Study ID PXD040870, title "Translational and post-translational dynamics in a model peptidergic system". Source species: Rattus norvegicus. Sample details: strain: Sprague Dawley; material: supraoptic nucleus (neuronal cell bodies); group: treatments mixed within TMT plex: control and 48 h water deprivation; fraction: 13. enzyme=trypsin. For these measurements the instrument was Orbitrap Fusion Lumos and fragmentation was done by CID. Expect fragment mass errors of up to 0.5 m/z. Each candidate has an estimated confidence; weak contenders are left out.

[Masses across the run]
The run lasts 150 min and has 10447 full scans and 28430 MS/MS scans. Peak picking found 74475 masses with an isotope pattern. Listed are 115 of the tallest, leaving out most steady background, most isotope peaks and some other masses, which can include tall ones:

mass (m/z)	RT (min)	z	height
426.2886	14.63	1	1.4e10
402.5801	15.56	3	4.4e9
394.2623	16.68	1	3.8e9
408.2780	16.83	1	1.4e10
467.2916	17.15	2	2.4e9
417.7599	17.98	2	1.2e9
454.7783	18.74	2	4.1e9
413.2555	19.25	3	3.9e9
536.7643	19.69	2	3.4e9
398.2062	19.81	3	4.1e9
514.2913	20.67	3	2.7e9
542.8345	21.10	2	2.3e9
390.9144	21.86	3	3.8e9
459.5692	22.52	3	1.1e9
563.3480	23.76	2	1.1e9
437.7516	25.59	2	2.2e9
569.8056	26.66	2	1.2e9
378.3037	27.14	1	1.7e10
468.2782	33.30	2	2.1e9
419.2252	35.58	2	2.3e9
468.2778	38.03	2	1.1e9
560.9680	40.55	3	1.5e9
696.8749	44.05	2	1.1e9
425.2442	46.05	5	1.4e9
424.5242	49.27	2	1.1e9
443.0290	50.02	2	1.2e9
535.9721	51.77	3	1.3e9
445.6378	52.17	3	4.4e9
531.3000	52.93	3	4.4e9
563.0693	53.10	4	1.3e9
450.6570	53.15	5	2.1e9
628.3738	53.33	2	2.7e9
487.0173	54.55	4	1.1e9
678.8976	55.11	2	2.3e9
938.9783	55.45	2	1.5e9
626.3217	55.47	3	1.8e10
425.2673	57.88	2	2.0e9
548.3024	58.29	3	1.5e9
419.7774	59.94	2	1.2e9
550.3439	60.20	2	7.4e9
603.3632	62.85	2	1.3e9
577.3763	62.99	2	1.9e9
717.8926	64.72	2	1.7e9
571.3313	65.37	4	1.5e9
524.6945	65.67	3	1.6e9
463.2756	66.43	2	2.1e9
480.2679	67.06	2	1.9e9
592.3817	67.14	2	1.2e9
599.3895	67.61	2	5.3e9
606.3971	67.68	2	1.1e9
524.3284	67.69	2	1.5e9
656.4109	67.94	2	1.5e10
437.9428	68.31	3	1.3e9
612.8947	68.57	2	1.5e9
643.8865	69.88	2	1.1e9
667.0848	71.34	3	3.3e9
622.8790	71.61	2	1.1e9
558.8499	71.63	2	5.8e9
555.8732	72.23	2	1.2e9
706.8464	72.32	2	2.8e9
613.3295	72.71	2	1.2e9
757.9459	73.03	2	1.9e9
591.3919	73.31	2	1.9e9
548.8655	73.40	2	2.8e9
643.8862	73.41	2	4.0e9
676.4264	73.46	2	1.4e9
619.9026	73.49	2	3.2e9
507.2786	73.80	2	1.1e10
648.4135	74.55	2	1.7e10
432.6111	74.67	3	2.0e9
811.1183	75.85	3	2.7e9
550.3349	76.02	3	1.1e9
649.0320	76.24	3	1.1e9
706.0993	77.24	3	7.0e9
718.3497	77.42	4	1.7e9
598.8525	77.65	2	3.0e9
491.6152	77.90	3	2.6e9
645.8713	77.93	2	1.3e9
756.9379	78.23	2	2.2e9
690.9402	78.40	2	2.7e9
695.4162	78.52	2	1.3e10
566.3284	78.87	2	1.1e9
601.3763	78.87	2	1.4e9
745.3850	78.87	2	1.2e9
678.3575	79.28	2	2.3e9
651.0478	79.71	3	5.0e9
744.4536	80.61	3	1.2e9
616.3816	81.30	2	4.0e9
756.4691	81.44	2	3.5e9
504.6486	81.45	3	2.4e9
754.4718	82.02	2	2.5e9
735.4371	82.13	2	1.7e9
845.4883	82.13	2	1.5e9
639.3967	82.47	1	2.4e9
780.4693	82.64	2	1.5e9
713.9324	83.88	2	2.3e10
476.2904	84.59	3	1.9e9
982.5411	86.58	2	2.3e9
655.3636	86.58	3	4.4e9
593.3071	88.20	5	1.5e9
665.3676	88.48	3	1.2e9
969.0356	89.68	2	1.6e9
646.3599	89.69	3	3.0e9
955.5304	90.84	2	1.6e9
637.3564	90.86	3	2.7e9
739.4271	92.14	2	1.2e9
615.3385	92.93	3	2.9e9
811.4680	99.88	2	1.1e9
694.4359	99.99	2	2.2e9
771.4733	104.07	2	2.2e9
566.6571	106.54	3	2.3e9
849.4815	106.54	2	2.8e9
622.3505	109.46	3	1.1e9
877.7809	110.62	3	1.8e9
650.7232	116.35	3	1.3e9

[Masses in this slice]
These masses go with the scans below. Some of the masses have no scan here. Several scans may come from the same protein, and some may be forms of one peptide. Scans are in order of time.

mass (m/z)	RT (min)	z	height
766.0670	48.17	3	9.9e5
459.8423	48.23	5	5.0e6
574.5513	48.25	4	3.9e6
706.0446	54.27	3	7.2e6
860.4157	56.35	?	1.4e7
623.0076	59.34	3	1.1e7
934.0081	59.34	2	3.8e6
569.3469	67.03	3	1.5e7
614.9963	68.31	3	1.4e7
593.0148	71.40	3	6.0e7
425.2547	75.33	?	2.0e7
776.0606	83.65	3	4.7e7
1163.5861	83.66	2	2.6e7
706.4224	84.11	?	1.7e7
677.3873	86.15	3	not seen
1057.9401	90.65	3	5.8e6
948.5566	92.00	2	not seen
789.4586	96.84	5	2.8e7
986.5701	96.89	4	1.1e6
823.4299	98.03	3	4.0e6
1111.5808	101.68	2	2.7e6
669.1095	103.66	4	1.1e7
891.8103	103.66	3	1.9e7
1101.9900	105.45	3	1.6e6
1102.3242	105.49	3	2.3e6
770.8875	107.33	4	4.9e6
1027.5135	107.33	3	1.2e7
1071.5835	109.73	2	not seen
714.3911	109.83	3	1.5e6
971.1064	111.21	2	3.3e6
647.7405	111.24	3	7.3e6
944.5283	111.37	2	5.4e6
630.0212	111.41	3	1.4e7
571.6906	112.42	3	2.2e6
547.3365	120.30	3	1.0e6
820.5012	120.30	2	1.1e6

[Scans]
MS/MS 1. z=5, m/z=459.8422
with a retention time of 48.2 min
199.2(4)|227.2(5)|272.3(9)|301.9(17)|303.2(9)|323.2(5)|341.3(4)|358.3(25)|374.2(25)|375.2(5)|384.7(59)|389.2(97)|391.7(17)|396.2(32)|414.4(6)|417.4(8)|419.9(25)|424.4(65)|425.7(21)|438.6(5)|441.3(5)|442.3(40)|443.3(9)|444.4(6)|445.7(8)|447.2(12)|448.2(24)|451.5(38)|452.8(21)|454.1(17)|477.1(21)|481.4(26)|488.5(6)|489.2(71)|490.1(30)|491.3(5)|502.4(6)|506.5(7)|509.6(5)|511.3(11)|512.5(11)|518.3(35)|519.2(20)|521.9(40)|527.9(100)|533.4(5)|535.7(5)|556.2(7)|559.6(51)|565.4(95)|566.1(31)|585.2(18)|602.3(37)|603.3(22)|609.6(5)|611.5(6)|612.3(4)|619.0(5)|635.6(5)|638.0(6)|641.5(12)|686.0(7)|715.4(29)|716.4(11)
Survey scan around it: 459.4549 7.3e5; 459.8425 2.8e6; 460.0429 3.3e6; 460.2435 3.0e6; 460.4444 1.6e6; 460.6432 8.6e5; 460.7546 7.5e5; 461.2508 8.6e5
Sequence: (+304.21)-HTPEDHPDHPLLLDAQR
Probability correct: 98%
Interpreted peaks: 303.2 (y2 +QR); 374.2 (y3 +A); 489.2 (y4 +D); 602.3 (y5 +L); 301.9 (y5^2+); 715.4 (y6 +L); 358.3 (y6^2+); 638.0 (y11^2+); 425.7 (y11^3+); 442.3 (b1 +(+304.21)-H); 272.3 (b2^2+ +T); 511.3 (b6^2+); 686.0 (b9^2+ +PDH); 527.9 (b11^3+ +PL); 565.4 (b12^3+ +L); 375.2 (y3 isotope); 443.3 (b1 isotope); 490.1 (y4 isotope); 716.4 (y6 isotope)

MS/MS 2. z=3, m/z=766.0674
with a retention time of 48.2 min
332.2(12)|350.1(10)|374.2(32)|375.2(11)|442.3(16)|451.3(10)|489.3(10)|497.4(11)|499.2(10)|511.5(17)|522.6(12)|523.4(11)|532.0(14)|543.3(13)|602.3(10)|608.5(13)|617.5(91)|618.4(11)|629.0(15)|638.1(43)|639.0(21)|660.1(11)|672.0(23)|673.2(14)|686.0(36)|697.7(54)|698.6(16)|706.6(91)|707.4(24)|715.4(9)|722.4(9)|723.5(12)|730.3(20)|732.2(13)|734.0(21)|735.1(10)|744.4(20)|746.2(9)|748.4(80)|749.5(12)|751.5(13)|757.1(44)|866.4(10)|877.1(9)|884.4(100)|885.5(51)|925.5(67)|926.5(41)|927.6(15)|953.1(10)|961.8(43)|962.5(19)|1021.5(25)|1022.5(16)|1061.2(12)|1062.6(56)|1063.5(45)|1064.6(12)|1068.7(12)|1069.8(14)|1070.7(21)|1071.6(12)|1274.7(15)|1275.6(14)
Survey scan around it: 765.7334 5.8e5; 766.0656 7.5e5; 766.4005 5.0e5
Sequence: (+304.21)-HTPEDHPDHPLLLDAQR at M+1
Probability correct: 99%
Interpreted peaks: 374.2 (y3 +AQR); 489.3 (y4 +D); 602.3 (y5 +L); 715.4 (y6 +L); 925.5 (y8 +PL); 1062.6 (y9 +H); 532.0 (y9^2+); 1274.7 (y11 +PD); 638.1 (y11^2+); 706.6 (y12^2+ +H); 877.1 (y15^2+ +PED); 442.3 (b1 +(+304.21)-H); 543.3 (b2 +T); 884.4 (b5 +PED); 1021.5 (b6 +H); 511.5 (b6^2+); 617.5 (b8^2+ +PD); 686.0 (b9^2+ +H); 961.8 (b14^2+); 1061.2 (b16^2+ +AQ); 866.4 (b5-H2O); 608.5 (b8-H2O^2+); 375.2 (y3 isotope); 885.5 (b5 isotope); 926.5 (y8 isotope); 1022.5 (b6 isotope); 1063.5 (y9 isotope); 1275.6 (y11 isotope)

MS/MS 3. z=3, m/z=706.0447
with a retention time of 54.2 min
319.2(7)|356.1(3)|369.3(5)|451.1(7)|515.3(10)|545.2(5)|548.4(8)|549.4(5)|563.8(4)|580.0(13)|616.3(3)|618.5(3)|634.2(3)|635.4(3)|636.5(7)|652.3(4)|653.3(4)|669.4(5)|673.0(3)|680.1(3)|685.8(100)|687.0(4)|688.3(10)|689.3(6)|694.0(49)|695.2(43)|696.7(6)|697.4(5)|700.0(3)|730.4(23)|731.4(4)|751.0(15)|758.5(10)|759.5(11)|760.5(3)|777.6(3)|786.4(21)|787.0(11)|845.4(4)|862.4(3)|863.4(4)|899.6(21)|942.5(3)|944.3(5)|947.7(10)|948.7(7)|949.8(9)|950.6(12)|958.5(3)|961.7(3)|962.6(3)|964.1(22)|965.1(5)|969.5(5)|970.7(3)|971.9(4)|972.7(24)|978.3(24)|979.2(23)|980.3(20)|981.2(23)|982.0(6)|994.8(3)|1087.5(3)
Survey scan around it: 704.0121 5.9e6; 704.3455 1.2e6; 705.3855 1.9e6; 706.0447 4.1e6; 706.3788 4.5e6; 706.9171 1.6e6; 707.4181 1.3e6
Sequence: unknown

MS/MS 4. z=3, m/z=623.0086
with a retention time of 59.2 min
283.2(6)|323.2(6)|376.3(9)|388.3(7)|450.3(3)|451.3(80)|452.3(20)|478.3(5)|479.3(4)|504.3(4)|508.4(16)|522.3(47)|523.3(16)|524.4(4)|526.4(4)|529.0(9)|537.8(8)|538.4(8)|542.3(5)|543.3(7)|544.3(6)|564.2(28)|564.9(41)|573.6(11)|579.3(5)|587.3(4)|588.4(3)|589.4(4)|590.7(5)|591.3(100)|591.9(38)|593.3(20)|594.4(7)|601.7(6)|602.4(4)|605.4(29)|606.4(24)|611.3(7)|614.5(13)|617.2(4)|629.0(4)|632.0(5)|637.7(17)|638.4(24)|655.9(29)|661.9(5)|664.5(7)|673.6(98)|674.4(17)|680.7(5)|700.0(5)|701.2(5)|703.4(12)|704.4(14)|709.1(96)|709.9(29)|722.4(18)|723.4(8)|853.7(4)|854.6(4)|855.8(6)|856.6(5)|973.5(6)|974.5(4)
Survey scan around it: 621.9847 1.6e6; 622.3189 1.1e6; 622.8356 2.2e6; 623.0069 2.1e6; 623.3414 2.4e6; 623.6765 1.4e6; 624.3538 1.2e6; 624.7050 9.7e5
Sequence: (+304.21)-APGDAEGATAEAAK(+304.21)
Probability correct: 99%
Interpreted peaks: 451.3 (y1 +K(+304.21)); 522.3 (y2 +A); 593.3 (y3 +A); 722.4 (y4 +E); 376.3 (b1 +(+304.21)-A); 973.5 (b8); 537.8 (b9^2+ +T); 573.6 (b10^2+ +A); 637.7 (b11^2+ +E); 673.6 (b12^2+ +A); 709.1 (b13^2+ +A); 504.3 (y2-H2O); 704.4 (y4-H2O); 529.0 (b9-H2O^2+); 564.2 (b10-H2O^2+); 452.3 (y1 isotope); 523.3 (y2 isotope); 594.4 (y3 isotope); 723.4 (y4 isotope); 974.5 (b8 isotope)

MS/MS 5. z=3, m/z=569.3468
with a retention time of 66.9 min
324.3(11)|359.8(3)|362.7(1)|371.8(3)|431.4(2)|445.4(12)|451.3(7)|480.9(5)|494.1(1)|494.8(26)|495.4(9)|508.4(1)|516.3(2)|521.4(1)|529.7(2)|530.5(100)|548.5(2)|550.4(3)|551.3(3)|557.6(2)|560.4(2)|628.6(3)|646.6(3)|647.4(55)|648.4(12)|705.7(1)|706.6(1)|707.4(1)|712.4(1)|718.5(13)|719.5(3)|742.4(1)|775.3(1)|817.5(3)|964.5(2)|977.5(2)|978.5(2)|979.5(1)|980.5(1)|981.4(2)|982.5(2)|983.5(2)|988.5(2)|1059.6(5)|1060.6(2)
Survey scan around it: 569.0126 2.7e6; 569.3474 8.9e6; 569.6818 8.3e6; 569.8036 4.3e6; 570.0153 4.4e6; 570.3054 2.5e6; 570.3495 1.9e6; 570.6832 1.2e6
Sequence: (+304.21)-GHGSVFVAPVK(+304.21)
Probability correct: 99%
Interpreted peaks: 451.3 (y1 +K(+304.21)); 550.4 (y2 +V); 647.4 (y3 +P); 324.3 (y3^2+); 718.5 (y4 +A); 359.8 (y4^2+); 817.5 (y5 +V); 742.4 (b5); 371.8 (b5^2+); 445.4 (b6^2+ +F); 988.5 (b7 +V); 494.8 (b7^2+); 1059.6 (b8 +A); 530.5 (b8^2+); 628.6 (b10^2+ +PV); 648.4 (y3 isotope); 719.5 (y4 isotope); 1060.6 (b8 isotope)

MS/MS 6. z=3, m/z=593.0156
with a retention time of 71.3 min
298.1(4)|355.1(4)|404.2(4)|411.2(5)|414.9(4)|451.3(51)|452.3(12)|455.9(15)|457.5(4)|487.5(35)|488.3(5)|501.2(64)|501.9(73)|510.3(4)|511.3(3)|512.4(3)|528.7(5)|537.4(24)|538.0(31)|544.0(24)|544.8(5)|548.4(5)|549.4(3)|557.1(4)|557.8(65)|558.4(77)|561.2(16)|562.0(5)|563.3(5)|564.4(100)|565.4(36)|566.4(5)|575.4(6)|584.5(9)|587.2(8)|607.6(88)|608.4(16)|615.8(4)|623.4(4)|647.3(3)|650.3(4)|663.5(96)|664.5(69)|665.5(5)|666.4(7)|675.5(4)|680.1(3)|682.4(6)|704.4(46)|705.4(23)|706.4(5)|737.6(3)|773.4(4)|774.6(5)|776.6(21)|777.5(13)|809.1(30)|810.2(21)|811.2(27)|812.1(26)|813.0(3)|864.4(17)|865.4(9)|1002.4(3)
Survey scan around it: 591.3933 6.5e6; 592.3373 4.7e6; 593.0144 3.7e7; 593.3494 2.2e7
Sequence: (+304.21)-VQGDC(+57.02)HLVLK(+304.21)
Probability correct: 99%
Interpreted peaks: 451.3 (y1 +K(+304.21)); 564.4 (y2 +L); 663.5 (y3 +V); 776.6 (y4 +L); 457.5 (y5^2+ +H); 537.4 (y6^2+ +C(+57.02)); 623.4 (y8^2+ +GD); 404.2 (b1 +(+304.21)-V); 704.4 (b4 +QGD); 864.4 (b5 +C(+57.02)); 501.2 (b6^2+ +H); 557.8 (b7^2+ +L); 607.6 (b8^2+ +V); 452.3 (y1 isotope); 565.4 (y2 isotope); 705.4 (b4 isotope); 777.5 (y4 isotope); 865.4 (b5 isotope)

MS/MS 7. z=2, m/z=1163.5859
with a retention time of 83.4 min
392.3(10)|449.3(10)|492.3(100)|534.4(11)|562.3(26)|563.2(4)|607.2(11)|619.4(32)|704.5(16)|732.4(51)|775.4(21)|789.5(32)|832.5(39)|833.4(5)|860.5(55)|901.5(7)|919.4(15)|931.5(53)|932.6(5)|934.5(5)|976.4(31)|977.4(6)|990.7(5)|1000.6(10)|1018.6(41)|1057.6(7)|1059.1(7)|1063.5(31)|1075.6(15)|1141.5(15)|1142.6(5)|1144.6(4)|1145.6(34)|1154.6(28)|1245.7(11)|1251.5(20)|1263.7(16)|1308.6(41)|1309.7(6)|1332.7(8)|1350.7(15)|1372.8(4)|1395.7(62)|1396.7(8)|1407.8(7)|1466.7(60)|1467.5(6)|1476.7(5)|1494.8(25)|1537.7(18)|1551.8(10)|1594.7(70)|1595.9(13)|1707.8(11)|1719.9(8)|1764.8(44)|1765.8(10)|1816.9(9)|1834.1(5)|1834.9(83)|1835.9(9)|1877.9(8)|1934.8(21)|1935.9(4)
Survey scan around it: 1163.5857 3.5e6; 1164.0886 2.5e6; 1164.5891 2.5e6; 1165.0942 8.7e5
Sequence: (+304.21)-SGLGLGAASGSTSGSGPADSVMR
Probability correct: 99%
Interpreted peaks: 492.3 (y4); 607.2 (y5 +D); 775.4 (y7 +PA); 832.5 (y8 +G); 919.4 (y9 +S); 976.4 (y10 +G); 1063.5 (y11 +S); 1251.5 (y13 +ST); 1308.6 (y14 +G); 1395.7 (y15 +S); 1466.7 (y16 +A); 1537.7 (y17 +A); 1594.7 (y18 +G); 1707.8 (y19 +L); 1764.8 (y20 +G); 1877.9 (y21 +L); 1934.8 (y22 +G); 392.3 (b1 +(+304.21)-S); 449.3 (b2 +G); 562.3 (b3 +L); 619.4 (b4 +G); 732.4 (b5 +L); 789.5 (b6 +G); 860.5 (b7 +A); 931.5 (b8 +A); 1018.6 (b9 +S); 1075.6 (b10 +G); 1263.7 (b12 +ST); 1350.7 (b13 +S); 1407.8 (b14 +G); 1494.8 (b15 +S); 1551.8 (b16 +G); 1719.9 (b18 +PA); 1834.9 (b19 +D); 901.5 (y9-H2O); 1000.6 (b9-H2O); 1057.6 (b10-H2O); 1144.6 (b11-H2O); 1245.7 (b12-H2O); 1332.7 (b13-H2O); 1476.7 (b15-H2O); 1816.9 (b19-H2O); 534.4 (a3); 704.5 (a5); 990.7 (a9); 1154.6 (prec-H2O^2+); 563.2 (b3 isotope); 833.4 (y8 isotope); 932.6 (b8 isotope); 977.4 (y10 isotope); 1309.7 (y14 isotope); 1396.7 (y15 isotope); 1467.5 (y16 isotope); 1595.9 (y18 isotope); 1765.8 (y20 isotope); 1835.9 (b19 isotope); 1935.9 (y22 isotope)

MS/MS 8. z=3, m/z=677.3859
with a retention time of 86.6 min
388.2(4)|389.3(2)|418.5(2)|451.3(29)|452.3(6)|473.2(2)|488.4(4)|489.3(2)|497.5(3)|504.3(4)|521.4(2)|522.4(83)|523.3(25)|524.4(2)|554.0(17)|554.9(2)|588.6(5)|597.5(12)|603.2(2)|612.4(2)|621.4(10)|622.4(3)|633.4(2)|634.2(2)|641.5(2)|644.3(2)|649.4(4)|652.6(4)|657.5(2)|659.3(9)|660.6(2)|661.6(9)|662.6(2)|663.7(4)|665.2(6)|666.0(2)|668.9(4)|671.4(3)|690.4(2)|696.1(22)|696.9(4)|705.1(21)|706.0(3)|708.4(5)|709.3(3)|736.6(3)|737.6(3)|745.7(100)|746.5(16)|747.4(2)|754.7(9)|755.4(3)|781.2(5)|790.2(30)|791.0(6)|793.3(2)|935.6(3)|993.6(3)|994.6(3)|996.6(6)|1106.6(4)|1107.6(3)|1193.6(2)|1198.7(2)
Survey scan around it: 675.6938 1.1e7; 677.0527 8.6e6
Sequence: (+304.21)-RMENSLASGVASAK(+304.21) at M+1
Probability correct: 50%
Interpreted peaks: 451.3 (y1 +K(+304.21)); 522.4 (y2 +A); 1106.6 (b7); 554.0 (b7^2+); 1193.6 (b8 +S); 597.5 (b8^2+); 754.7 (b12^2+); 790.2 (b13^2+ +A); 504.3 (y2-H2O); 745.7 (b12-H2O^2+); 452.3 (y1 isotope); 523.3 (y2 isotope)

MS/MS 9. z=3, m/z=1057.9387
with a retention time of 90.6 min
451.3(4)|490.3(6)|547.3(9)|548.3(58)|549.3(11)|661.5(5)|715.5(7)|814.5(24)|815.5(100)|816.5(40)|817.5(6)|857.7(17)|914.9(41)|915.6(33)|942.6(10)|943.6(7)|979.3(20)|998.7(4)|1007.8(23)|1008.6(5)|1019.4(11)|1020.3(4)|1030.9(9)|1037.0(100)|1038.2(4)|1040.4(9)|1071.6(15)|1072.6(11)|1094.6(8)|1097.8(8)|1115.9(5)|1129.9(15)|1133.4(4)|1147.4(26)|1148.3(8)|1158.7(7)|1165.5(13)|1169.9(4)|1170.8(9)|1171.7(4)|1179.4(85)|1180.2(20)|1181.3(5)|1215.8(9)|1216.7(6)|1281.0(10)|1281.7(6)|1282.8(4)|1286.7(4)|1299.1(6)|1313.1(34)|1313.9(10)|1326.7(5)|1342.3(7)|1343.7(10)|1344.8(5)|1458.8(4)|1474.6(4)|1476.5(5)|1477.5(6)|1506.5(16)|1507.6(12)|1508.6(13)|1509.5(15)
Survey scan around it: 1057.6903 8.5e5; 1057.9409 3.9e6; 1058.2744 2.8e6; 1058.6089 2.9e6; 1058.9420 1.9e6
Sequence: (+304.21)-GQGPAVQEPLK(+304.21)DQGPM(+15.99)VPGLPK(+304.21)
Probability correct: 99%
Interpreted peaks: 451.3 (y1 +K(+304.21)); 548.3 (y2 +P); 661.5 (y3 +L); 815.5 (y5 +PG); 1158.7 (y8 +PM(+15.99)V); 1215.8 (y9 +G); 1343.7 (y10 +Q); 1458.8 (y11 +D); 1115.9 (y15^2+); 490.3 (b2 +(+304.21)-GQ); 547.3 (b3 +G); 715.5 (b5 +PA); 814.5 (b6 +V); 942.6 (b7 +Q); 1071.6 (b8 +E); 1281.7 (b10 +PL); 857.7 (b11^2+ +K(+304.21)); 914.9 (b12^2+ +D); 979.3 (b13^2+ +Q); 1007.8 (b14^2+ +G); 1129.9 (b16^2+ +PM(+15.99)); 1326.7 (y10-NH3); 998.7 (b14-H2O^2+); 1170.8 (y16-H2O^2+ or b17-NH3^2+); 1179.4 (b17^2+ or y16^2+); 1313.1 (b20^2+ or y19^2+); 549.3 (y2 isotope); 816.5 (y5 isotope); 943.6 (b7 isotope); 1072.6 (b8 isotope); 1216.7 (y9 isotope); 1282.8 (b10 isotope); 1344.8 (y10 isotope)

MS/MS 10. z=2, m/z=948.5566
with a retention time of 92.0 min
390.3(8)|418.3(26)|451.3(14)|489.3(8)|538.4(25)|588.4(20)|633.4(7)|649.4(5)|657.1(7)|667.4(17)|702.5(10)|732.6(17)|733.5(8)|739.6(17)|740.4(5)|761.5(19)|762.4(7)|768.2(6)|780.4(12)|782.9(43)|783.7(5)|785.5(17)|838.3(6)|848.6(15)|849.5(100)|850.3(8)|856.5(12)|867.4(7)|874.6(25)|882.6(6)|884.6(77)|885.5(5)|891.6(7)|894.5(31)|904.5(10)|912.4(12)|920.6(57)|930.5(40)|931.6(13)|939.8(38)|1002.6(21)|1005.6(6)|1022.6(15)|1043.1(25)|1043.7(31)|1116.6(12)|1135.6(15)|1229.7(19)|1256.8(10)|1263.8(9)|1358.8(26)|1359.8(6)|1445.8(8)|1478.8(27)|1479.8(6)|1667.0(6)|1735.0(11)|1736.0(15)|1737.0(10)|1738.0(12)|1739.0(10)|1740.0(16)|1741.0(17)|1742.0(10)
Sequence: (+304.21)-ISQQLQNLESK(+304.21)
Probability correct: 99%
Interpreted peaks: 451.3 (y1 +K(+304.21)); 538.4 (y2 +S); 667.4 (y3 +E); 780.4 (y4 +L); 894.5 (y5 +N); 1022.6 (y6 +Q); 1135.6 (y7 +L); 1263.8 (y8 +Q); 1478.8 (y10 +SQ); 418.3 (b1 +(+304.21)-I); 633.4 (b3 +SQ); 761.5 (b4 +Q); 874.6 (b5 +L); 1002.6 (b6 +Q); 1116.6 (b7 +N); 1229.7 (b8 +L); 1358.8 (b9 +E); 1445.8 (b10 +S); 649.4 (y3-H2O); 1005.6 (y6-NH3); 856.5 (b5-H2O); 390.3 (a1); 939.8 (prec-H2O^2+); 1359.8 (b9 isotope); 1479.8 (y10 isotope)

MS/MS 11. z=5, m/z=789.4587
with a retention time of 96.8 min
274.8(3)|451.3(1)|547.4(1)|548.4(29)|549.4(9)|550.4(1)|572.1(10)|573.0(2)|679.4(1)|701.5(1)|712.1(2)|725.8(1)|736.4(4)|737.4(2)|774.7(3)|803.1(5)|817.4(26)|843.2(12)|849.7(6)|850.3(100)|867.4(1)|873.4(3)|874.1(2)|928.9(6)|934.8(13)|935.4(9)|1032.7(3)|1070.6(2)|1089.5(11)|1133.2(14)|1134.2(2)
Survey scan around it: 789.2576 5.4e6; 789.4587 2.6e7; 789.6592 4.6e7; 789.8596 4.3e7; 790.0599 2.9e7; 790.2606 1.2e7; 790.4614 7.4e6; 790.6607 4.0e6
Sequence: (+304.21)-RGDHPWIPK(+304.21)PVQIPATSQPSPPVLGMPK(+304.21)
Probability correct: 90%
Interpreted peaks: 451.3 (y1 +K(+304.21)); 548.4 (y2 +P); 274.8 (y2^2+); 679.4 (y3 +M); 736.4 (y4 +G); 572.1 (y8^2+); 867.4 (b5); 873.4 (b18^3+); 934.8 (b20^3+ +PS); 549.4 (y2 isotope); 737.4 (y4 isotope)

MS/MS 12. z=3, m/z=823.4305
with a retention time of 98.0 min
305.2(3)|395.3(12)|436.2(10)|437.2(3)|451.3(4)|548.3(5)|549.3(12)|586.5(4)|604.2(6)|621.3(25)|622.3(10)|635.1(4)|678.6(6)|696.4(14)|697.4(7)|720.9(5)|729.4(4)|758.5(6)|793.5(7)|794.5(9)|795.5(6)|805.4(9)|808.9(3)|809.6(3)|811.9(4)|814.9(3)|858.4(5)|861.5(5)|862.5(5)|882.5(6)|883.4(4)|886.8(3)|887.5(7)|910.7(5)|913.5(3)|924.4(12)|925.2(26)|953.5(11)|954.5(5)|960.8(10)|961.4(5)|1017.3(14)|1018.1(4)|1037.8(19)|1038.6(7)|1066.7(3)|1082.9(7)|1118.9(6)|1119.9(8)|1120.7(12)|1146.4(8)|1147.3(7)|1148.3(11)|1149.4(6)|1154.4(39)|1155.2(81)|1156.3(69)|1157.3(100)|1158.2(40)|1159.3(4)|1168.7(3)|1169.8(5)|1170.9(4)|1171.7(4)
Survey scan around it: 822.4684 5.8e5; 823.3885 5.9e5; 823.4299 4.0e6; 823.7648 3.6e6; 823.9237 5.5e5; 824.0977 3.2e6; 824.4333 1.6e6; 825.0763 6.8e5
Sequence: (+304.21)-MLFWAC(+57.02)STNK(+304.21)PEGYR
Probability correct: 99%
Interpreted peaks: 395.3 (y3 +GYR); 621.3 (y5 +PE); 758.5 (y10^2+); 960.8 (y13^2+ +FWA); 1017.3 (y14^2+ +L); 436.2 (b1 +(+304.21)-M); 549.3 (b2 +L); 696.4 (b3 +F); 882.5 (b4 +W); 953.5 (b5 +A); 924.4 (b10^2+); 1037.8 (b12^2+ +PE); 437.2 (b1 isotope); 622.3 (y5 isotope); 697.4 (b3 isotope); 883.4 (b4 isotope); 954.5 (b5 isotope)

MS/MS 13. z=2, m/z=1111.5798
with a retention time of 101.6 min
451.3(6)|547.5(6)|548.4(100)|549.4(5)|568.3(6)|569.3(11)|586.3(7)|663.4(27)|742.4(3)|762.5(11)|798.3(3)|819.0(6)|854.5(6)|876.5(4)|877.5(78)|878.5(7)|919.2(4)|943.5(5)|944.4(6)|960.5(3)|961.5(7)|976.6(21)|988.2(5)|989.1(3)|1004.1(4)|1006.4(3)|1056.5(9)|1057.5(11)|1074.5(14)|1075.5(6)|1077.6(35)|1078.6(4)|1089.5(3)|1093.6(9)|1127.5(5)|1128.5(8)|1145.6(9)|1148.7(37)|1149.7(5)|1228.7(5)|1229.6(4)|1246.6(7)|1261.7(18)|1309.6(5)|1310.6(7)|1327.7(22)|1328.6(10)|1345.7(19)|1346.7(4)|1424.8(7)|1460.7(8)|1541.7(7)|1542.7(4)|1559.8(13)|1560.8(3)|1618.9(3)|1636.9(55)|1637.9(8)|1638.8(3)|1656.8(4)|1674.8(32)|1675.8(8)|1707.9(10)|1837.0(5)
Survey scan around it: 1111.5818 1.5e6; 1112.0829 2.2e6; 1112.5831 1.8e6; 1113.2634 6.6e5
Sequence: NTGIEAPDYLATVDVDPK(+304.21)
Probability correct: 99%
Interpreted peaks: 451.3 (y1 +K(+304.21)); 548.4 (y2 +P); 663.4 (y3 +D); 762.5 (y4 +V); 877.5 (y5 +D); 976.6 (y6 +V); 1077.6 (y7 +T); 1148.7 (y8 +A); 1261.7 (y9 +L); 1424.8 (y10 +Y); 1636.9 (y12 +PD); 819.0 (y12^2+); 1707.9 (y13 +A); 854.5 (y13^2+); 1837.0 (y14 +E); 919.2 (y14^2+); 1004.1 (y16^2+ +GI); 586.3 (b6); 798.3 (b8 +PD); 961.5 (b9 +Y); 1074.5 (b10 +L); 1145.6 (b11 +A); 1246.6 (b12 +T); 1345.7 (b13 +V); 1460.7 (b14 +D); 1559.8 (b15 +V); 1674.8 (b16 +D); 1618.9 (y12-H2O); 568.3 (b6-H2O); 569.3 (b6-NH3); 943.5 (b9-H2O); 944.4 (b9-NH3); 1056.5 (b10-H2O); 1057.5 (b10-NH3); 1127.5 (b11-H2O); 1128.5 (b11-NH3); 1228.7 (b12-H2O); 1327.7 (b13-H2O); 1541.7 (b15-H2O); 1656.8 (b16-H2O); 549.4 (y2 isotope); 878.5 (y5 isotope); 1075.5 (b10 isotope); 1078.6 (y7 isotope); 1149.7 (y8 isotope); 1346.7 (b13 isotope); 1560.8 (b15 isotope); 1637.9 (y12 isotope); 1675.8 (b16 isotope)

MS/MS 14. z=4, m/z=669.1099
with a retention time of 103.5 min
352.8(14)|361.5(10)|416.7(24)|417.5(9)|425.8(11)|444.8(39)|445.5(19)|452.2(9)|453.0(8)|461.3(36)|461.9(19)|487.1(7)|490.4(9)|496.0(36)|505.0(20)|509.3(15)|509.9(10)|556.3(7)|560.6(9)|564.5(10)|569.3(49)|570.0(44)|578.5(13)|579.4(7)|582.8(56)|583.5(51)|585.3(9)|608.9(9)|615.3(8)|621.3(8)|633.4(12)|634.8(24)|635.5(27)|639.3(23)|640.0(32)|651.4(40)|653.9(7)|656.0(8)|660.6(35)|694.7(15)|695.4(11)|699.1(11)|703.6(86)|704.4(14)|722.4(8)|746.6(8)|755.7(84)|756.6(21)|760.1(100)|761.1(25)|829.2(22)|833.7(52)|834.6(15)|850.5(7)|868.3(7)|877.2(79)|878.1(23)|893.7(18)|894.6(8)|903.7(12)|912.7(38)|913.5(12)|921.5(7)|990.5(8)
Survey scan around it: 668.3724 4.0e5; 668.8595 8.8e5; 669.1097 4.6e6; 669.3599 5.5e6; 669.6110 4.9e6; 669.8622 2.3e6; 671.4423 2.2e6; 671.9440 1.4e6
Sequence: (+304.21)-GTTGTQASFLQLFEGDHQK(+304.21)
Probability correct: 99%
Interpreted peaks: 444.8 (y5^2+); 509.3 (y6^2+ +E); 582.8 (y7^2+ +F); 703.6 (y9^2+ +QL); 760.1 (y10^2+ +L); 833.7 (y11^2+ +F); 556.3 (y11^3+); 877.2 (y12^2+ +S); 585.3 (y12^3+); 912.7 (y13^2+ +A); 608.9 (y13^3+); 651.4 (y14^3+ +Q); 564.5 (b3 +(+304.21)-GTT); 621.3 (b4 +G); 722.4 (b5 +T); 850.5 (b6 +Q); 921.5 (b7 +A); 578.5 (b9^2+ +SF); 634.8 (b10^2+ +L); 699.1 (b11^2+ +Q); 755.7 (b12^2+ +L); 829.2 (b13^2+ +F); 893.7 (b14^2+ +E); 990.5 (b8-H2O); 569.3 (b9-H2O^2+); 746.6 (b12-H2O^2+)

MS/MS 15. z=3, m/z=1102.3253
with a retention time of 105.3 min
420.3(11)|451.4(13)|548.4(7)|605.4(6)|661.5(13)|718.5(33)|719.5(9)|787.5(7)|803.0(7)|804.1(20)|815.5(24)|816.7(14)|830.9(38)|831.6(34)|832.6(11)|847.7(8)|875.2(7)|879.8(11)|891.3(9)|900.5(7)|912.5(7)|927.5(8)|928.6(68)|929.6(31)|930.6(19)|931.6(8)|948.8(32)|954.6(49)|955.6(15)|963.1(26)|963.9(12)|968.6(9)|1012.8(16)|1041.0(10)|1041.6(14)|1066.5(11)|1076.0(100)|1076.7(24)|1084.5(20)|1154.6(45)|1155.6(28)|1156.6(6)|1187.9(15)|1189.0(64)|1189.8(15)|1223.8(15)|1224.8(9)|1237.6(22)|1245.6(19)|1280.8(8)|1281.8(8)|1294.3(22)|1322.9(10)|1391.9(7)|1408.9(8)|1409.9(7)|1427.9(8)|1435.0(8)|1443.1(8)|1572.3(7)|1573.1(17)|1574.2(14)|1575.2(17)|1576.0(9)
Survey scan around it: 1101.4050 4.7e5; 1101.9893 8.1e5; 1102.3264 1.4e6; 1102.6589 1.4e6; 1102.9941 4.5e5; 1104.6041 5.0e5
Sequence: (+304.21)-DQGPILPEPPK(+304.21)N(+0.98)QGPPVVLGPIK(+304.21) at M+1
Probability correct: 85%
Interpreted peaks: 451.4 (y1 +K(+304.21)); 661.5 (y3 +PI); 718.5 (y4 +G); 930.6 (y6 +VL); 1223.8 (y9 +PPV); 1280.8 (y10 +G); 1408.9 (y11 +Q); 1076.0 (y15^2+); 1189.0 (y17^2+ +PE); 1245.6 (y18^2+ +L); 830.9 (y18^3+); 1443.1 (y22^2+); 420.3 (b1 +(+304.21)-D); 548.4 (b2 +Q); 605.4 (b3 +G); 815.5 (b5 +PI); 928.6 (b6 +L); 1154.6 (b8 +PE); 891.3 (b11^2+ +PPK(+304.21)); 948.8 (b12^2+ +N(+0.98)); 1012.8 (b13^2+ +Q); 1041.0 (b14^2+ +G); 1187.9 (b17^2+ +PPV); 1237.6 (b18^2+ +V); 1391.9 (y11-NH3); 719.5 (y4 isotope); 929.6 (b6 isotope); 931.6 (y6 isotope); 1155.6 (b8 isotope); 1224.8 (y9 isotope); 1281.8 (y10 isotope); 1409.9 (y11 isotope)

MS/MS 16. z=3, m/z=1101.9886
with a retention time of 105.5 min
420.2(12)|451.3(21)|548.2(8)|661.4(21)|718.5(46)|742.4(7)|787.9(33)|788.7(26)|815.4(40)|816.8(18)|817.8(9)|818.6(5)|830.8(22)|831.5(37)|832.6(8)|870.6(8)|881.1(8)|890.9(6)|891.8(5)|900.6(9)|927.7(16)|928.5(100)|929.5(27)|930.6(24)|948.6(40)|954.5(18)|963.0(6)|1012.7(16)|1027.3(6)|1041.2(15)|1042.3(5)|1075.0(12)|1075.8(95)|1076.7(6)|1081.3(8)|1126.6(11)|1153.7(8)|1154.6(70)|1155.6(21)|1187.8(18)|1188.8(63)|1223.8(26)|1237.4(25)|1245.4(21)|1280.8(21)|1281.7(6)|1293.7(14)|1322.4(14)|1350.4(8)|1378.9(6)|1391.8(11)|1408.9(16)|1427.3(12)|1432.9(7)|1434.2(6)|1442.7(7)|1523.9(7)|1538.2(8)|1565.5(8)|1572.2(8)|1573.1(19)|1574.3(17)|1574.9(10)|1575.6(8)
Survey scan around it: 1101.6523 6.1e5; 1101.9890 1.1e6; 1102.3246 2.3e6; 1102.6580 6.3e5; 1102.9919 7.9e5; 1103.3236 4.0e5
Sequence: (+304.21)-DQGPILPEPPK(+304.21)N(+0.98)QGPPVVLGPIK(+304.21)
Probability correct: 99%
Interpreted peaks: 451.3 (y1 +K(+304.21)); 661.4 (y3 +PI); 718.5 (y4 +G); 831.5 (y5 +L); 930.6 (y6 +V); 1223.8 (y9 +PPV); 1280.8 (y10 +G); 1408.9 (y11 +Q); 1523.9 (y12 +N(+0.98)); 1027.3 (y14^2+ +PK(+304.21)); 1075.8 (y15^2+ +P); 1188.8 (y17^2+ +PE); 1245.4 (y18^2+ +L); 830.8 (y18^3+); 1350.4 (y20^2+ +PI); 1378.9 (y21^2+ +G); 1442.7 (y22^2+ +Q); 420.2 (b1 +(+304.21)-D); 548.2 (b2 +Q); 815.4 (b5 +GPI); 928.5 (b6 +L); 1154.6 (b8 +PE); 890.9 (b11^2+ +PPK(+304.21)); 948.6 (b12^2+ +N(+0.98)); 1041.2 (b14^2+ +QG); 1187.8 (b17^2+ +PPV); 1237.4 (b18^2+ +V); 1293.7 (b19^2+ +L); 1322.4 (b20^2+ +G); 1427.3 (b22^2+ +PI); 1391.8 (y11-NH3); 900.6 (a6 or y20^3+); 1012.7 (b13^2+ or y7-NH3); 1126.6 (y8 or a8); 832.6 (y5 isotope); 929.5 (b6 isotope); 1155.6 (b8 isotope); 1281.7 (y10 isotope)

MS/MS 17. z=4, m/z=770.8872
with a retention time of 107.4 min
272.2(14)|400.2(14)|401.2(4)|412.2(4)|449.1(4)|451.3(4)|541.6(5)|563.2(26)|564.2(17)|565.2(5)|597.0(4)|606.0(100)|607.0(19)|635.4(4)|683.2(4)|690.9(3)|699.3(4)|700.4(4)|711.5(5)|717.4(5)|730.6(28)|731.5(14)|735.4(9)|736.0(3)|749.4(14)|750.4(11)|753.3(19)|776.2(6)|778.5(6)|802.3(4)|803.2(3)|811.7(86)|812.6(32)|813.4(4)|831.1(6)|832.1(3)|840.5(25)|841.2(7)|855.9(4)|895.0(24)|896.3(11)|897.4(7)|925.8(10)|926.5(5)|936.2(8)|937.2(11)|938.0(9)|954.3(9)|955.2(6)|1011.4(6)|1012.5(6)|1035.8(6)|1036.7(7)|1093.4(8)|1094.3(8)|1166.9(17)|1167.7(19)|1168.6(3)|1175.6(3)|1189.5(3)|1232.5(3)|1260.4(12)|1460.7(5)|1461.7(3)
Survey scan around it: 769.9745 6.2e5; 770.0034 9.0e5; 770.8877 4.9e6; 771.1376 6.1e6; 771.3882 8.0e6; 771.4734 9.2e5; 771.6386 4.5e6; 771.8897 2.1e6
Sequence: (+304.21)-GTWEK(+304.21)PGGEAPMGYDFWYQPR
Probability correct: 99%
Interpreted peaks: 272.2 (y2 +PR); 400.2 (y3 +Q); 563.2 (y4 +Y); 749.4 (y5 +W); 896.3 (y6 +F); 1011.4 (y7 +D); 730.6 (y11^2+); 778.5 (b4); 606.0 (b5^2+ +K(+304.21)); 711.5 (b8^2+ +PGG); 925.8 (b12^2+); 954.3 (b13^2+ +G); 1166.9 (b16^2+ +YDF); 811.7 (b10^2+ or y18^3+); 401.2 (y3 isotope); 897.4 (y6 isotope)

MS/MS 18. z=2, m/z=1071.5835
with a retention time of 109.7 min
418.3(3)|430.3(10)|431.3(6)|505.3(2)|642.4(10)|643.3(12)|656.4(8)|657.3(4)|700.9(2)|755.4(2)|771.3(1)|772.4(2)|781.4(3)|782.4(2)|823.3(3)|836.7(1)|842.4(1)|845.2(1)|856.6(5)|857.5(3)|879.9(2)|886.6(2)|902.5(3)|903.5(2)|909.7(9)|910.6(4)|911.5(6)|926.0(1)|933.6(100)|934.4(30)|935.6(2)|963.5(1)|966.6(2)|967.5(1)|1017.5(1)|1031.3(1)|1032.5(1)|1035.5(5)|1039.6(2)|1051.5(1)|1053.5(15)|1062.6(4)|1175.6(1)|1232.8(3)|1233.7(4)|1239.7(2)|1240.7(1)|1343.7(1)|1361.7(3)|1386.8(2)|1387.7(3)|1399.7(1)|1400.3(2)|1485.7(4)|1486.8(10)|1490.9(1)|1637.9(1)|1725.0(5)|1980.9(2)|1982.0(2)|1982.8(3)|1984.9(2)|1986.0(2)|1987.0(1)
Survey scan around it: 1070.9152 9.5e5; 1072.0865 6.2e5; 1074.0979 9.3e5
Sequence: (+304.21)-LSFEQ(+0.98)GGSEFVPVVVSR
Probability correct: 55%
Next best: (+304.21)-LSFEQGGSEFVPVVVSR at M+1 - 35%
Interpreted peaks (first sequence): 656.4 (y6); 755.4 (y7 +V); 902.5 (y8 +F); 1232.8 (y12); 1361.7 (y13 +Q(+0.98)); 1725.0 (y16 +SFE); 418.3 (b1 +(+304.21)-L); 505.3 (b2 +S); 781.4 (b4 +FE); 1387.7 (b10); 1486.8 (b11 +V); 1343.7 (y13-H2O); 1062.6 (prec-H2O^2+); 657.3 (y6 isotope); 903.5 (y8 isotope)

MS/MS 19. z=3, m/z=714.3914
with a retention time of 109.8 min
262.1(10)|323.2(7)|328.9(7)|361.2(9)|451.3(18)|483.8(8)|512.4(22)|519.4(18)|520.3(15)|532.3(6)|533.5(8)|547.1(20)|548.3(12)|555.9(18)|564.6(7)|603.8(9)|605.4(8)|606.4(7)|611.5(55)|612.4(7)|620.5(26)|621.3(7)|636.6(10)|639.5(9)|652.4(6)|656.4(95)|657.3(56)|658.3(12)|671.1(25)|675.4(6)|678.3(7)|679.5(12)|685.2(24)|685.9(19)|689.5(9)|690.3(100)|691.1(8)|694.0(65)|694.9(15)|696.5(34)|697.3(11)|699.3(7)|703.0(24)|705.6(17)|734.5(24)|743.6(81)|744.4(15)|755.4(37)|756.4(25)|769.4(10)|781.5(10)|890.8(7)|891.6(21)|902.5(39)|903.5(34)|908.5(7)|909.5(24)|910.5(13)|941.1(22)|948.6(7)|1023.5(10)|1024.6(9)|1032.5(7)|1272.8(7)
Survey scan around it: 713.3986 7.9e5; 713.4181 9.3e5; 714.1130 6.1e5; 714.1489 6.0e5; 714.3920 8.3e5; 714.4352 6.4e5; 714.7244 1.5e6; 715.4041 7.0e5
Sequence: (+304.21)-LSFEQGGSEFVPVVVSR
Probability correct: 99%
Interpreted peaks: 262.1 (y2 +SR); 361.2 (y3 +V); 656.4 (y6 +PVV); 328.9 (y6^2+); 755.4 (y7 +V); 902.5 (y8 +F); 652.4 (b3 +(+304.21)-LSF); 781.5 (b4 +E); 909.5 (b5 +Q); 483.8 (b6^2+ +G); 1023.5 (b7 +G); 512.4 (b7^2+); 555.9 (b8^2+ +S); 620.5 (b9^2+ +E); 694.0 (b10^2+ +F); 743.6 (b11^2+ +V); 890.8 (b14^2+ +PVV); 948.6 (b6-H2O); 547.1 (b8-H2O^2+); 611.5 (b9-H2O^2+); 734.5 (b11-H2O^2+); 910.5 (b5 isotope)

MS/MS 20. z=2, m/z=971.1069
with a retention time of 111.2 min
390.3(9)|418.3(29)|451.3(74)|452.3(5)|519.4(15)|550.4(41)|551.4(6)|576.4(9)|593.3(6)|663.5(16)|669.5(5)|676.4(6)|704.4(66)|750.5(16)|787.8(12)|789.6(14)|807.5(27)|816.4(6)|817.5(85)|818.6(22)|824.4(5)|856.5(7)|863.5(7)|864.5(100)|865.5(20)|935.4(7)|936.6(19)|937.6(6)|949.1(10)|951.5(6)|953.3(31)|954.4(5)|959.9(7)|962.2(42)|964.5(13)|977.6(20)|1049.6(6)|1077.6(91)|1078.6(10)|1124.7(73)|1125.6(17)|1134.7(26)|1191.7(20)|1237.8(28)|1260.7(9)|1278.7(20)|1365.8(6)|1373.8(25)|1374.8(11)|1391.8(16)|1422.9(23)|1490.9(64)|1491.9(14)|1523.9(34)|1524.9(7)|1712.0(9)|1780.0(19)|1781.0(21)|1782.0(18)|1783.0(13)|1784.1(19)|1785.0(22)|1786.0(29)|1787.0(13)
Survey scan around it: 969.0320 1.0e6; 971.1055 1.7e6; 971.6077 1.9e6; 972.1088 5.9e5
Sequence: (+304.21)-LTGQIFLGGSIVK(+304.21)
Probability correct: 99%
Interpreted peaks: 451.3 (y1 +K(+304.21)); 550.4 (y2 +V); 663.5 (y3 +I); 750.5 (y4 +S); 807.5 (y5 +G); 864.5 (y6 +G); 977.6 (y7 +L); 1124.7 (y8 +F); 1237.8 (y9 +I); 1365.8 (y10 +Q); 1422.9 (y11 +G); 1523.9 (y12 +T); 418.3 (b1 +(+304.21)-L); 519.4 (b2 +T); 576.4 (b3 +G); 704.4 (b4 +Q); 817.5 (b5 +I); 964.5 (b6 +F); 1077.6 (b7 +L); 1134.7 (b8 +G); 1191.7 (b9 +G); 1278.7 (b10 +S); 1391.8 (b11 +I); 1490.9 (b12 +V); 1260.7 (b10-H2O); 1373.8 (b11-H2O); 390.3 (a1); 676.4 (a4); 936.6 (a6); 1049.6 (a7); 789.6 (a5 or y5-H2O); 962.2 (prec-H2O^2+); 452.3 (y1 isotope); 551.4 (y2 isotope); 818.6 (b5 isotope); 865.5 (y6 isotope); 1078.6 (b7 isotope); 1125.6 (y8 isotope); 1491.9 (b12 isotope); 1524.9 (y12 isotope)

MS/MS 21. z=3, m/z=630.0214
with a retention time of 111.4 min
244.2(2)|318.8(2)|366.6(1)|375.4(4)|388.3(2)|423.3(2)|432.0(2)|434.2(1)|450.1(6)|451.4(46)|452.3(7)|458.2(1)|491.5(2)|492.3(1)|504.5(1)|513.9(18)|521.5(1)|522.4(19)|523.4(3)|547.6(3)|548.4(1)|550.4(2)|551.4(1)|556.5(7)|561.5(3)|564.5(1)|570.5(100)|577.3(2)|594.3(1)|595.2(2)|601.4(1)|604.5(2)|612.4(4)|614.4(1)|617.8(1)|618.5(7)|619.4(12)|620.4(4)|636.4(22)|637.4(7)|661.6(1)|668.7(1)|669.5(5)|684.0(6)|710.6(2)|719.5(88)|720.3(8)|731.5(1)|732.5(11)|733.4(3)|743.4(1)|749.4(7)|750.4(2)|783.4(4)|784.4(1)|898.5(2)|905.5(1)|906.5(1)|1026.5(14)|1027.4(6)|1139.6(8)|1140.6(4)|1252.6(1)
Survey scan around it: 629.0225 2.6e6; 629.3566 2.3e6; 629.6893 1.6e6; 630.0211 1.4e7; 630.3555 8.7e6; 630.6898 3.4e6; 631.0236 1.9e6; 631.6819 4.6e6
Sequence: (+304.21)-EWYDQLLNAK(+304.21)
Probability correct: 99%
Interpreted peaks: 451.4 (y1 +K(+304.21)); 522.4 (y2 +A); 636.4 (y3 +N); 749.4 (y4 +L); 375.4 (y4^2+); 620.4 (b2 +(+304.21)-EW); 783.4 (b3 +Y); 898.5 (b4 +D); 1026.5 (b5 +Q); 513.9 (b5^2+); 1139.6 (b6 +L); 570.5 (b6^2+); 1252.6 (b7 +L); 684.0 (b8^2+ +N); 719.5 (b9^2+ +A); 619.4 (y3-NH3); 732.5 (y4-NH3); 561.5 (b6-H2O^2+); 710.6 (b9-H2O^2+); 452.3 (y1 isotope); 523.4 (y2 isotope); 637.4 (y3 isotope); 733.4 (y4-NH3 isotope); 750.4 (y4 isotope); 784.4 (b3 isotope); 1027.4 (b5 isotope); 1140.6 (b6 isotope)

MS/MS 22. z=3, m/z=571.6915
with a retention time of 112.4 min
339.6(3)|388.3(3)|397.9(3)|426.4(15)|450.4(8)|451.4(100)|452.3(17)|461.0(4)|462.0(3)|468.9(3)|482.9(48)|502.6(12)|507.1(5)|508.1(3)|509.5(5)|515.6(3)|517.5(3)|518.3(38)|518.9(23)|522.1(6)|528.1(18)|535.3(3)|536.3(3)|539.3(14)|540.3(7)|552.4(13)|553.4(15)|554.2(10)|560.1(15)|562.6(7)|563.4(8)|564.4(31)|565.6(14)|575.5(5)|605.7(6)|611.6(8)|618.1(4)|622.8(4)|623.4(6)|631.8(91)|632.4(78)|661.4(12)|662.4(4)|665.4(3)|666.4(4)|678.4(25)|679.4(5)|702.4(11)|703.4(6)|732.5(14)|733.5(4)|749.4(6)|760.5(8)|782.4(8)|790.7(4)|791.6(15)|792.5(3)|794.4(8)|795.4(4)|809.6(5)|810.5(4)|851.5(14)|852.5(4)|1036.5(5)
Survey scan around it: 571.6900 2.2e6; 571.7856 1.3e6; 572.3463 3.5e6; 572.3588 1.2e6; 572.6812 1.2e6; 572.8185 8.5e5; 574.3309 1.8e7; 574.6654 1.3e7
Sequence: (+304.21)-FTLQGLANLK(+304.21)
Probability correct: 99%
Interpreted peaks: 451.4 (y1 +K(+304.21)); 564.4 (y2 +L); 678.4 (y3 +N); 749.4 (y4 +A); 553.4 (b2 +(+304.21)-FT); 666.4 (b3 +L); 794.4 (b4 +Q); 851.5 (b5 +G); 426.4 (b5^2+); 482.9 (b6^2+ +L); 518.3 (b7^2+ +A); 661.4 (y3-NH3); 732.5 (y4-NH3); 535.3 (b2-H2O); 631.8 (b9^2+ or y9^2+); 565.6 (y2 isotope); 662.4 (y3-NH3 isotope); 679.4 (y3 isotope); 733.5 (y4-NH3 isotope); 795.4 (b4 isotope); 852.5 (b5 isotope)

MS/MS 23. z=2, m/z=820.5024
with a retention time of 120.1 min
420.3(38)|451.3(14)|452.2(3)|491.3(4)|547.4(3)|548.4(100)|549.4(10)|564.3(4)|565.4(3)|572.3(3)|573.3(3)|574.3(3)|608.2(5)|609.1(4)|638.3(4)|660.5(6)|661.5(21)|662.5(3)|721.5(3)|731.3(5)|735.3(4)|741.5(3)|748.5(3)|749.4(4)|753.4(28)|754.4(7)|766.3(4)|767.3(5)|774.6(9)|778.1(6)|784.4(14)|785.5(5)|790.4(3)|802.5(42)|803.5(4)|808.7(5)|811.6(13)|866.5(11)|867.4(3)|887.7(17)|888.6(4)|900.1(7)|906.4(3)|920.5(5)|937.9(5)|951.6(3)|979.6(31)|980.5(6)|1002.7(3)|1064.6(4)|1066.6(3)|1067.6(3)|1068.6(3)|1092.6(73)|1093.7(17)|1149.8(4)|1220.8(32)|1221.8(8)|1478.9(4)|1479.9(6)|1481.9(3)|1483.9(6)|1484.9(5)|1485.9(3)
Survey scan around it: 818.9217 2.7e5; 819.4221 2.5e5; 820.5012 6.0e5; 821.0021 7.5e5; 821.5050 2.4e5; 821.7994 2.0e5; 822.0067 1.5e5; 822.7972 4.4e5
Sequence: (+304.21)-N(+0.98)AFDLLLPK(+304.21)
Probability correct: 99%
Interpreted peaks: 451.3 (y1 +K(+304.21)); 548.4 (y2 +P); 661.5 (y3 +L); 774.6 (y4 +L); 887.7 (y5 +L); 1002.7 (y6 +D); 1149.8 (y7 +F); 1220.8 (y8 +A); 420.3 (b1 +(+304.21)-N(+0.98)); 491.3 (b2 +A); 638.3 (b3 +F); 753.4 (b4 +D); 866.5 (b5 +L); 979.6 (b6 +L); 1092.6 (b7 +L); 735.3 (b4-H2O); 951.6 (a6); 1064.6 (a7); 811.6 (prec-H2O^2+); 452.2 (y1 isotope); 549.4 (y2 isotope); 662.5 (y3 isotope); 754.4 (b4 isotope); 867.4 (b5 isotope); 888.6 (y5 isotope); 980.5 (b6 isotope); 1093.7 (b7 isotope); 1221.8 (y8 isotope)

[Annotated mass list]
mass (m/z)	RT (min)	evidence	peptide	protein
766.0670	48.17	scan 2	(+304.21)-HTPEDHPDHPLLLDAQR at M+1	Arhgef17
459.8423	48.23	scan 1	(+304.21)-HTPEDHPDHPLLLDAQR	Arhgef17
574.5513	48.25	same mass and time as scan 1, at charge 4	(+304.21)-HTPEDHPDHPLLLDAQR	Arhgef17
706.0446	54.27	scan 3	no label	-
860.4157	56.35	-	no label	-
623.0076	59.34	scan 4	(+304.21)-APGDAEGATAEAAK(+304.21)	Cttnbp2
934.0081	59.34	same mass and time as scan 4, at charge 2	(+304.21)-APGDAEGATAEAAK(+304.21)	Cttnbp2
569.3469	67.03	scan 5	(+304.21)-GHGSVFVAPVK(+304.21)	Map6
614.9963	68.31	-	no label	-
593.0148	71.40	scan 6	(+304.21)-VQGDC(+57.02)HLVLK(+304.21)	Baiap3
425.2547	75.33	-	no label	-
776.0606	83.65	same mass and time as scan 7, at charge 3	(+304.21)-SGLGLGAASGSTSGSGPADSVMR	Map6
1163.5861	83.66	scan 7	(+304.21)-SGLGLGAASGSTSGSGPADSVMR	Map6
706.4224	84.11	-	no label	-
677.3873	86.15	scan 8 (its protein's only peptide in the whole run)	(+304.21)-RMENSLASGVASAK(+304.21) at M+1 (only a guess)	Sart3, if the peptide is right (rests on one peptide)
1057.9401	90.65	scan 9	(+304.21)-GQGPAVQEPLK(+304.21)DQGPM(+15.99)VPGLPK(+304.21)	Map6
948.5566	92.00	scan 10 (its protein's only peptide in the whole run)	(+304.21)-ISQQLQNLESK(+304.21)	Adgrg1 (rests on one peptide)
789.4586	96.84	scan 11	(+304.21)-RGDHPWIPK(+304.21)PVQIPATSQPSPPVLGMPK(+304.21)	Map6
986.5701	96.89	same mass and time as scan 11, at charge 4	(+304.21)-RGDHPWIPK(+304.21)PVQIPATSQPSPPVLGMPK(+304.21)	Map6
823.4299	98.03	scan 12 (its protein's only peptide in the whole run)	(+304.21)-MLFWAC(+57.02)STNK(+304.21)PEGYR	Faf2 (rests on one peptide)
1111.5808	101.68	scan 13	NTGIEAPDYLATVDVDPK(+304.21)	Selenbp1
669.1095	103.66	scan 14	(+304.21)-GTTGTQASFLQLFEGDHQK(+304.21)	Adsl
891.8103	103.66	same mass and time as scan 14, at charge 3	(+304.21)-GTTGTQASFLQLFEGDHQK(+304.21)	Adsl
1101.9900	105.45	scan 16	(+304.21)-DQGPILPEPPK(+304.21)N(+0.98)QGPPVVLGPIK(+304.21)	Map6
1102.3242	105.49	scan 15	(+304.21)-DQGPILPEPPK(+304.21)N(+0.98)QGPPVVLGPIK(+304.21) at M+1	Map6
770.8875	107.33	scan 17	(+304.21)-GTWEK(+304.21)PGGEAPMGYDFWYQPR	Selenbp1
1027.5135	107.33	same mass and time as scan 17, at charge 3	(+304.21)-GTWEK(+304.21)PGGEAPMGYDFWYQPR	Selenbp1
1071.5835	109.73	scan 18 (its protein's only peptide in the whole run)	(+304.21)-LSFEQ(+0.98)GGSEFVPVVVSR (uncertain)	Ift122 (rests on one peptide)
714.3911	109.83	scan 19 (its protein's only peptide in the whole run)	(+304.21)-LSFEQGGSEFVPVVVSR	Ift122 (rests on one peptide)
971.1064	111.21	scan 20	(+304.21)-LTGQIFLGGSIVK(+304.21)	Selenbp1
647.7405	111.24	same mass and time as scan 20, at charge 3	(+304.21)-LTGQIFLGGSIVK(+304.21)	Selenbp1
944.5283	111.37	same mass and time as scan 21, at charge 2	(+304.21)-EWYDQLLNAK(+304.21)	Baiap3
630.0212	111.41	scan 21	(+304.21)-EWYDQLLNAK(+304.21)	Baiap3
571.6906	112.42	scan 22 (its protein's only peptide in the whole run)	(+304.21)-FTLQGLANLK(+304.21)	Mcf2l (rests on one peptide)
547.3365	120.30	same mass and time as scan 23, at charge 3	(+304.21)-N(+0.98)AFDLLLPK(+304.21)	Adsl
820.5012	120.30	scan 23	(+304.21)-N(+0.98)AFDLLLPK(+304.21)	Adsl

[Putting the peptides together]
- Scans 5, 7, 9, 11, 15 and 16: 5 peptides of Microtubule-associated protein 6 (Map6, Q63560). These scans cover residues 98-120, 166-193, 646-667, 831-841 and 864-886 of its 952 residues.
- Scans 6 and 21: 2 peptides of BAI1-associated protein 3 (Baiap3, A0ABK0LCH6). These scans cover residues 339-348 and 537-546 of its 1405 residues.
- Scans 13, 17 and 20: 3 peptides of Methanethiol oxidase (Selenbp1, Q8VIF7). These scans cover residues 35-52, 175-195 and 345-357 of its 472 residues.
- Scans 14 and 23: 2 peptides of Adenylosuccinate lyase (Adsl, A6HSY1). These scans cover residues 126-134 and 200-218 of its 484 residues.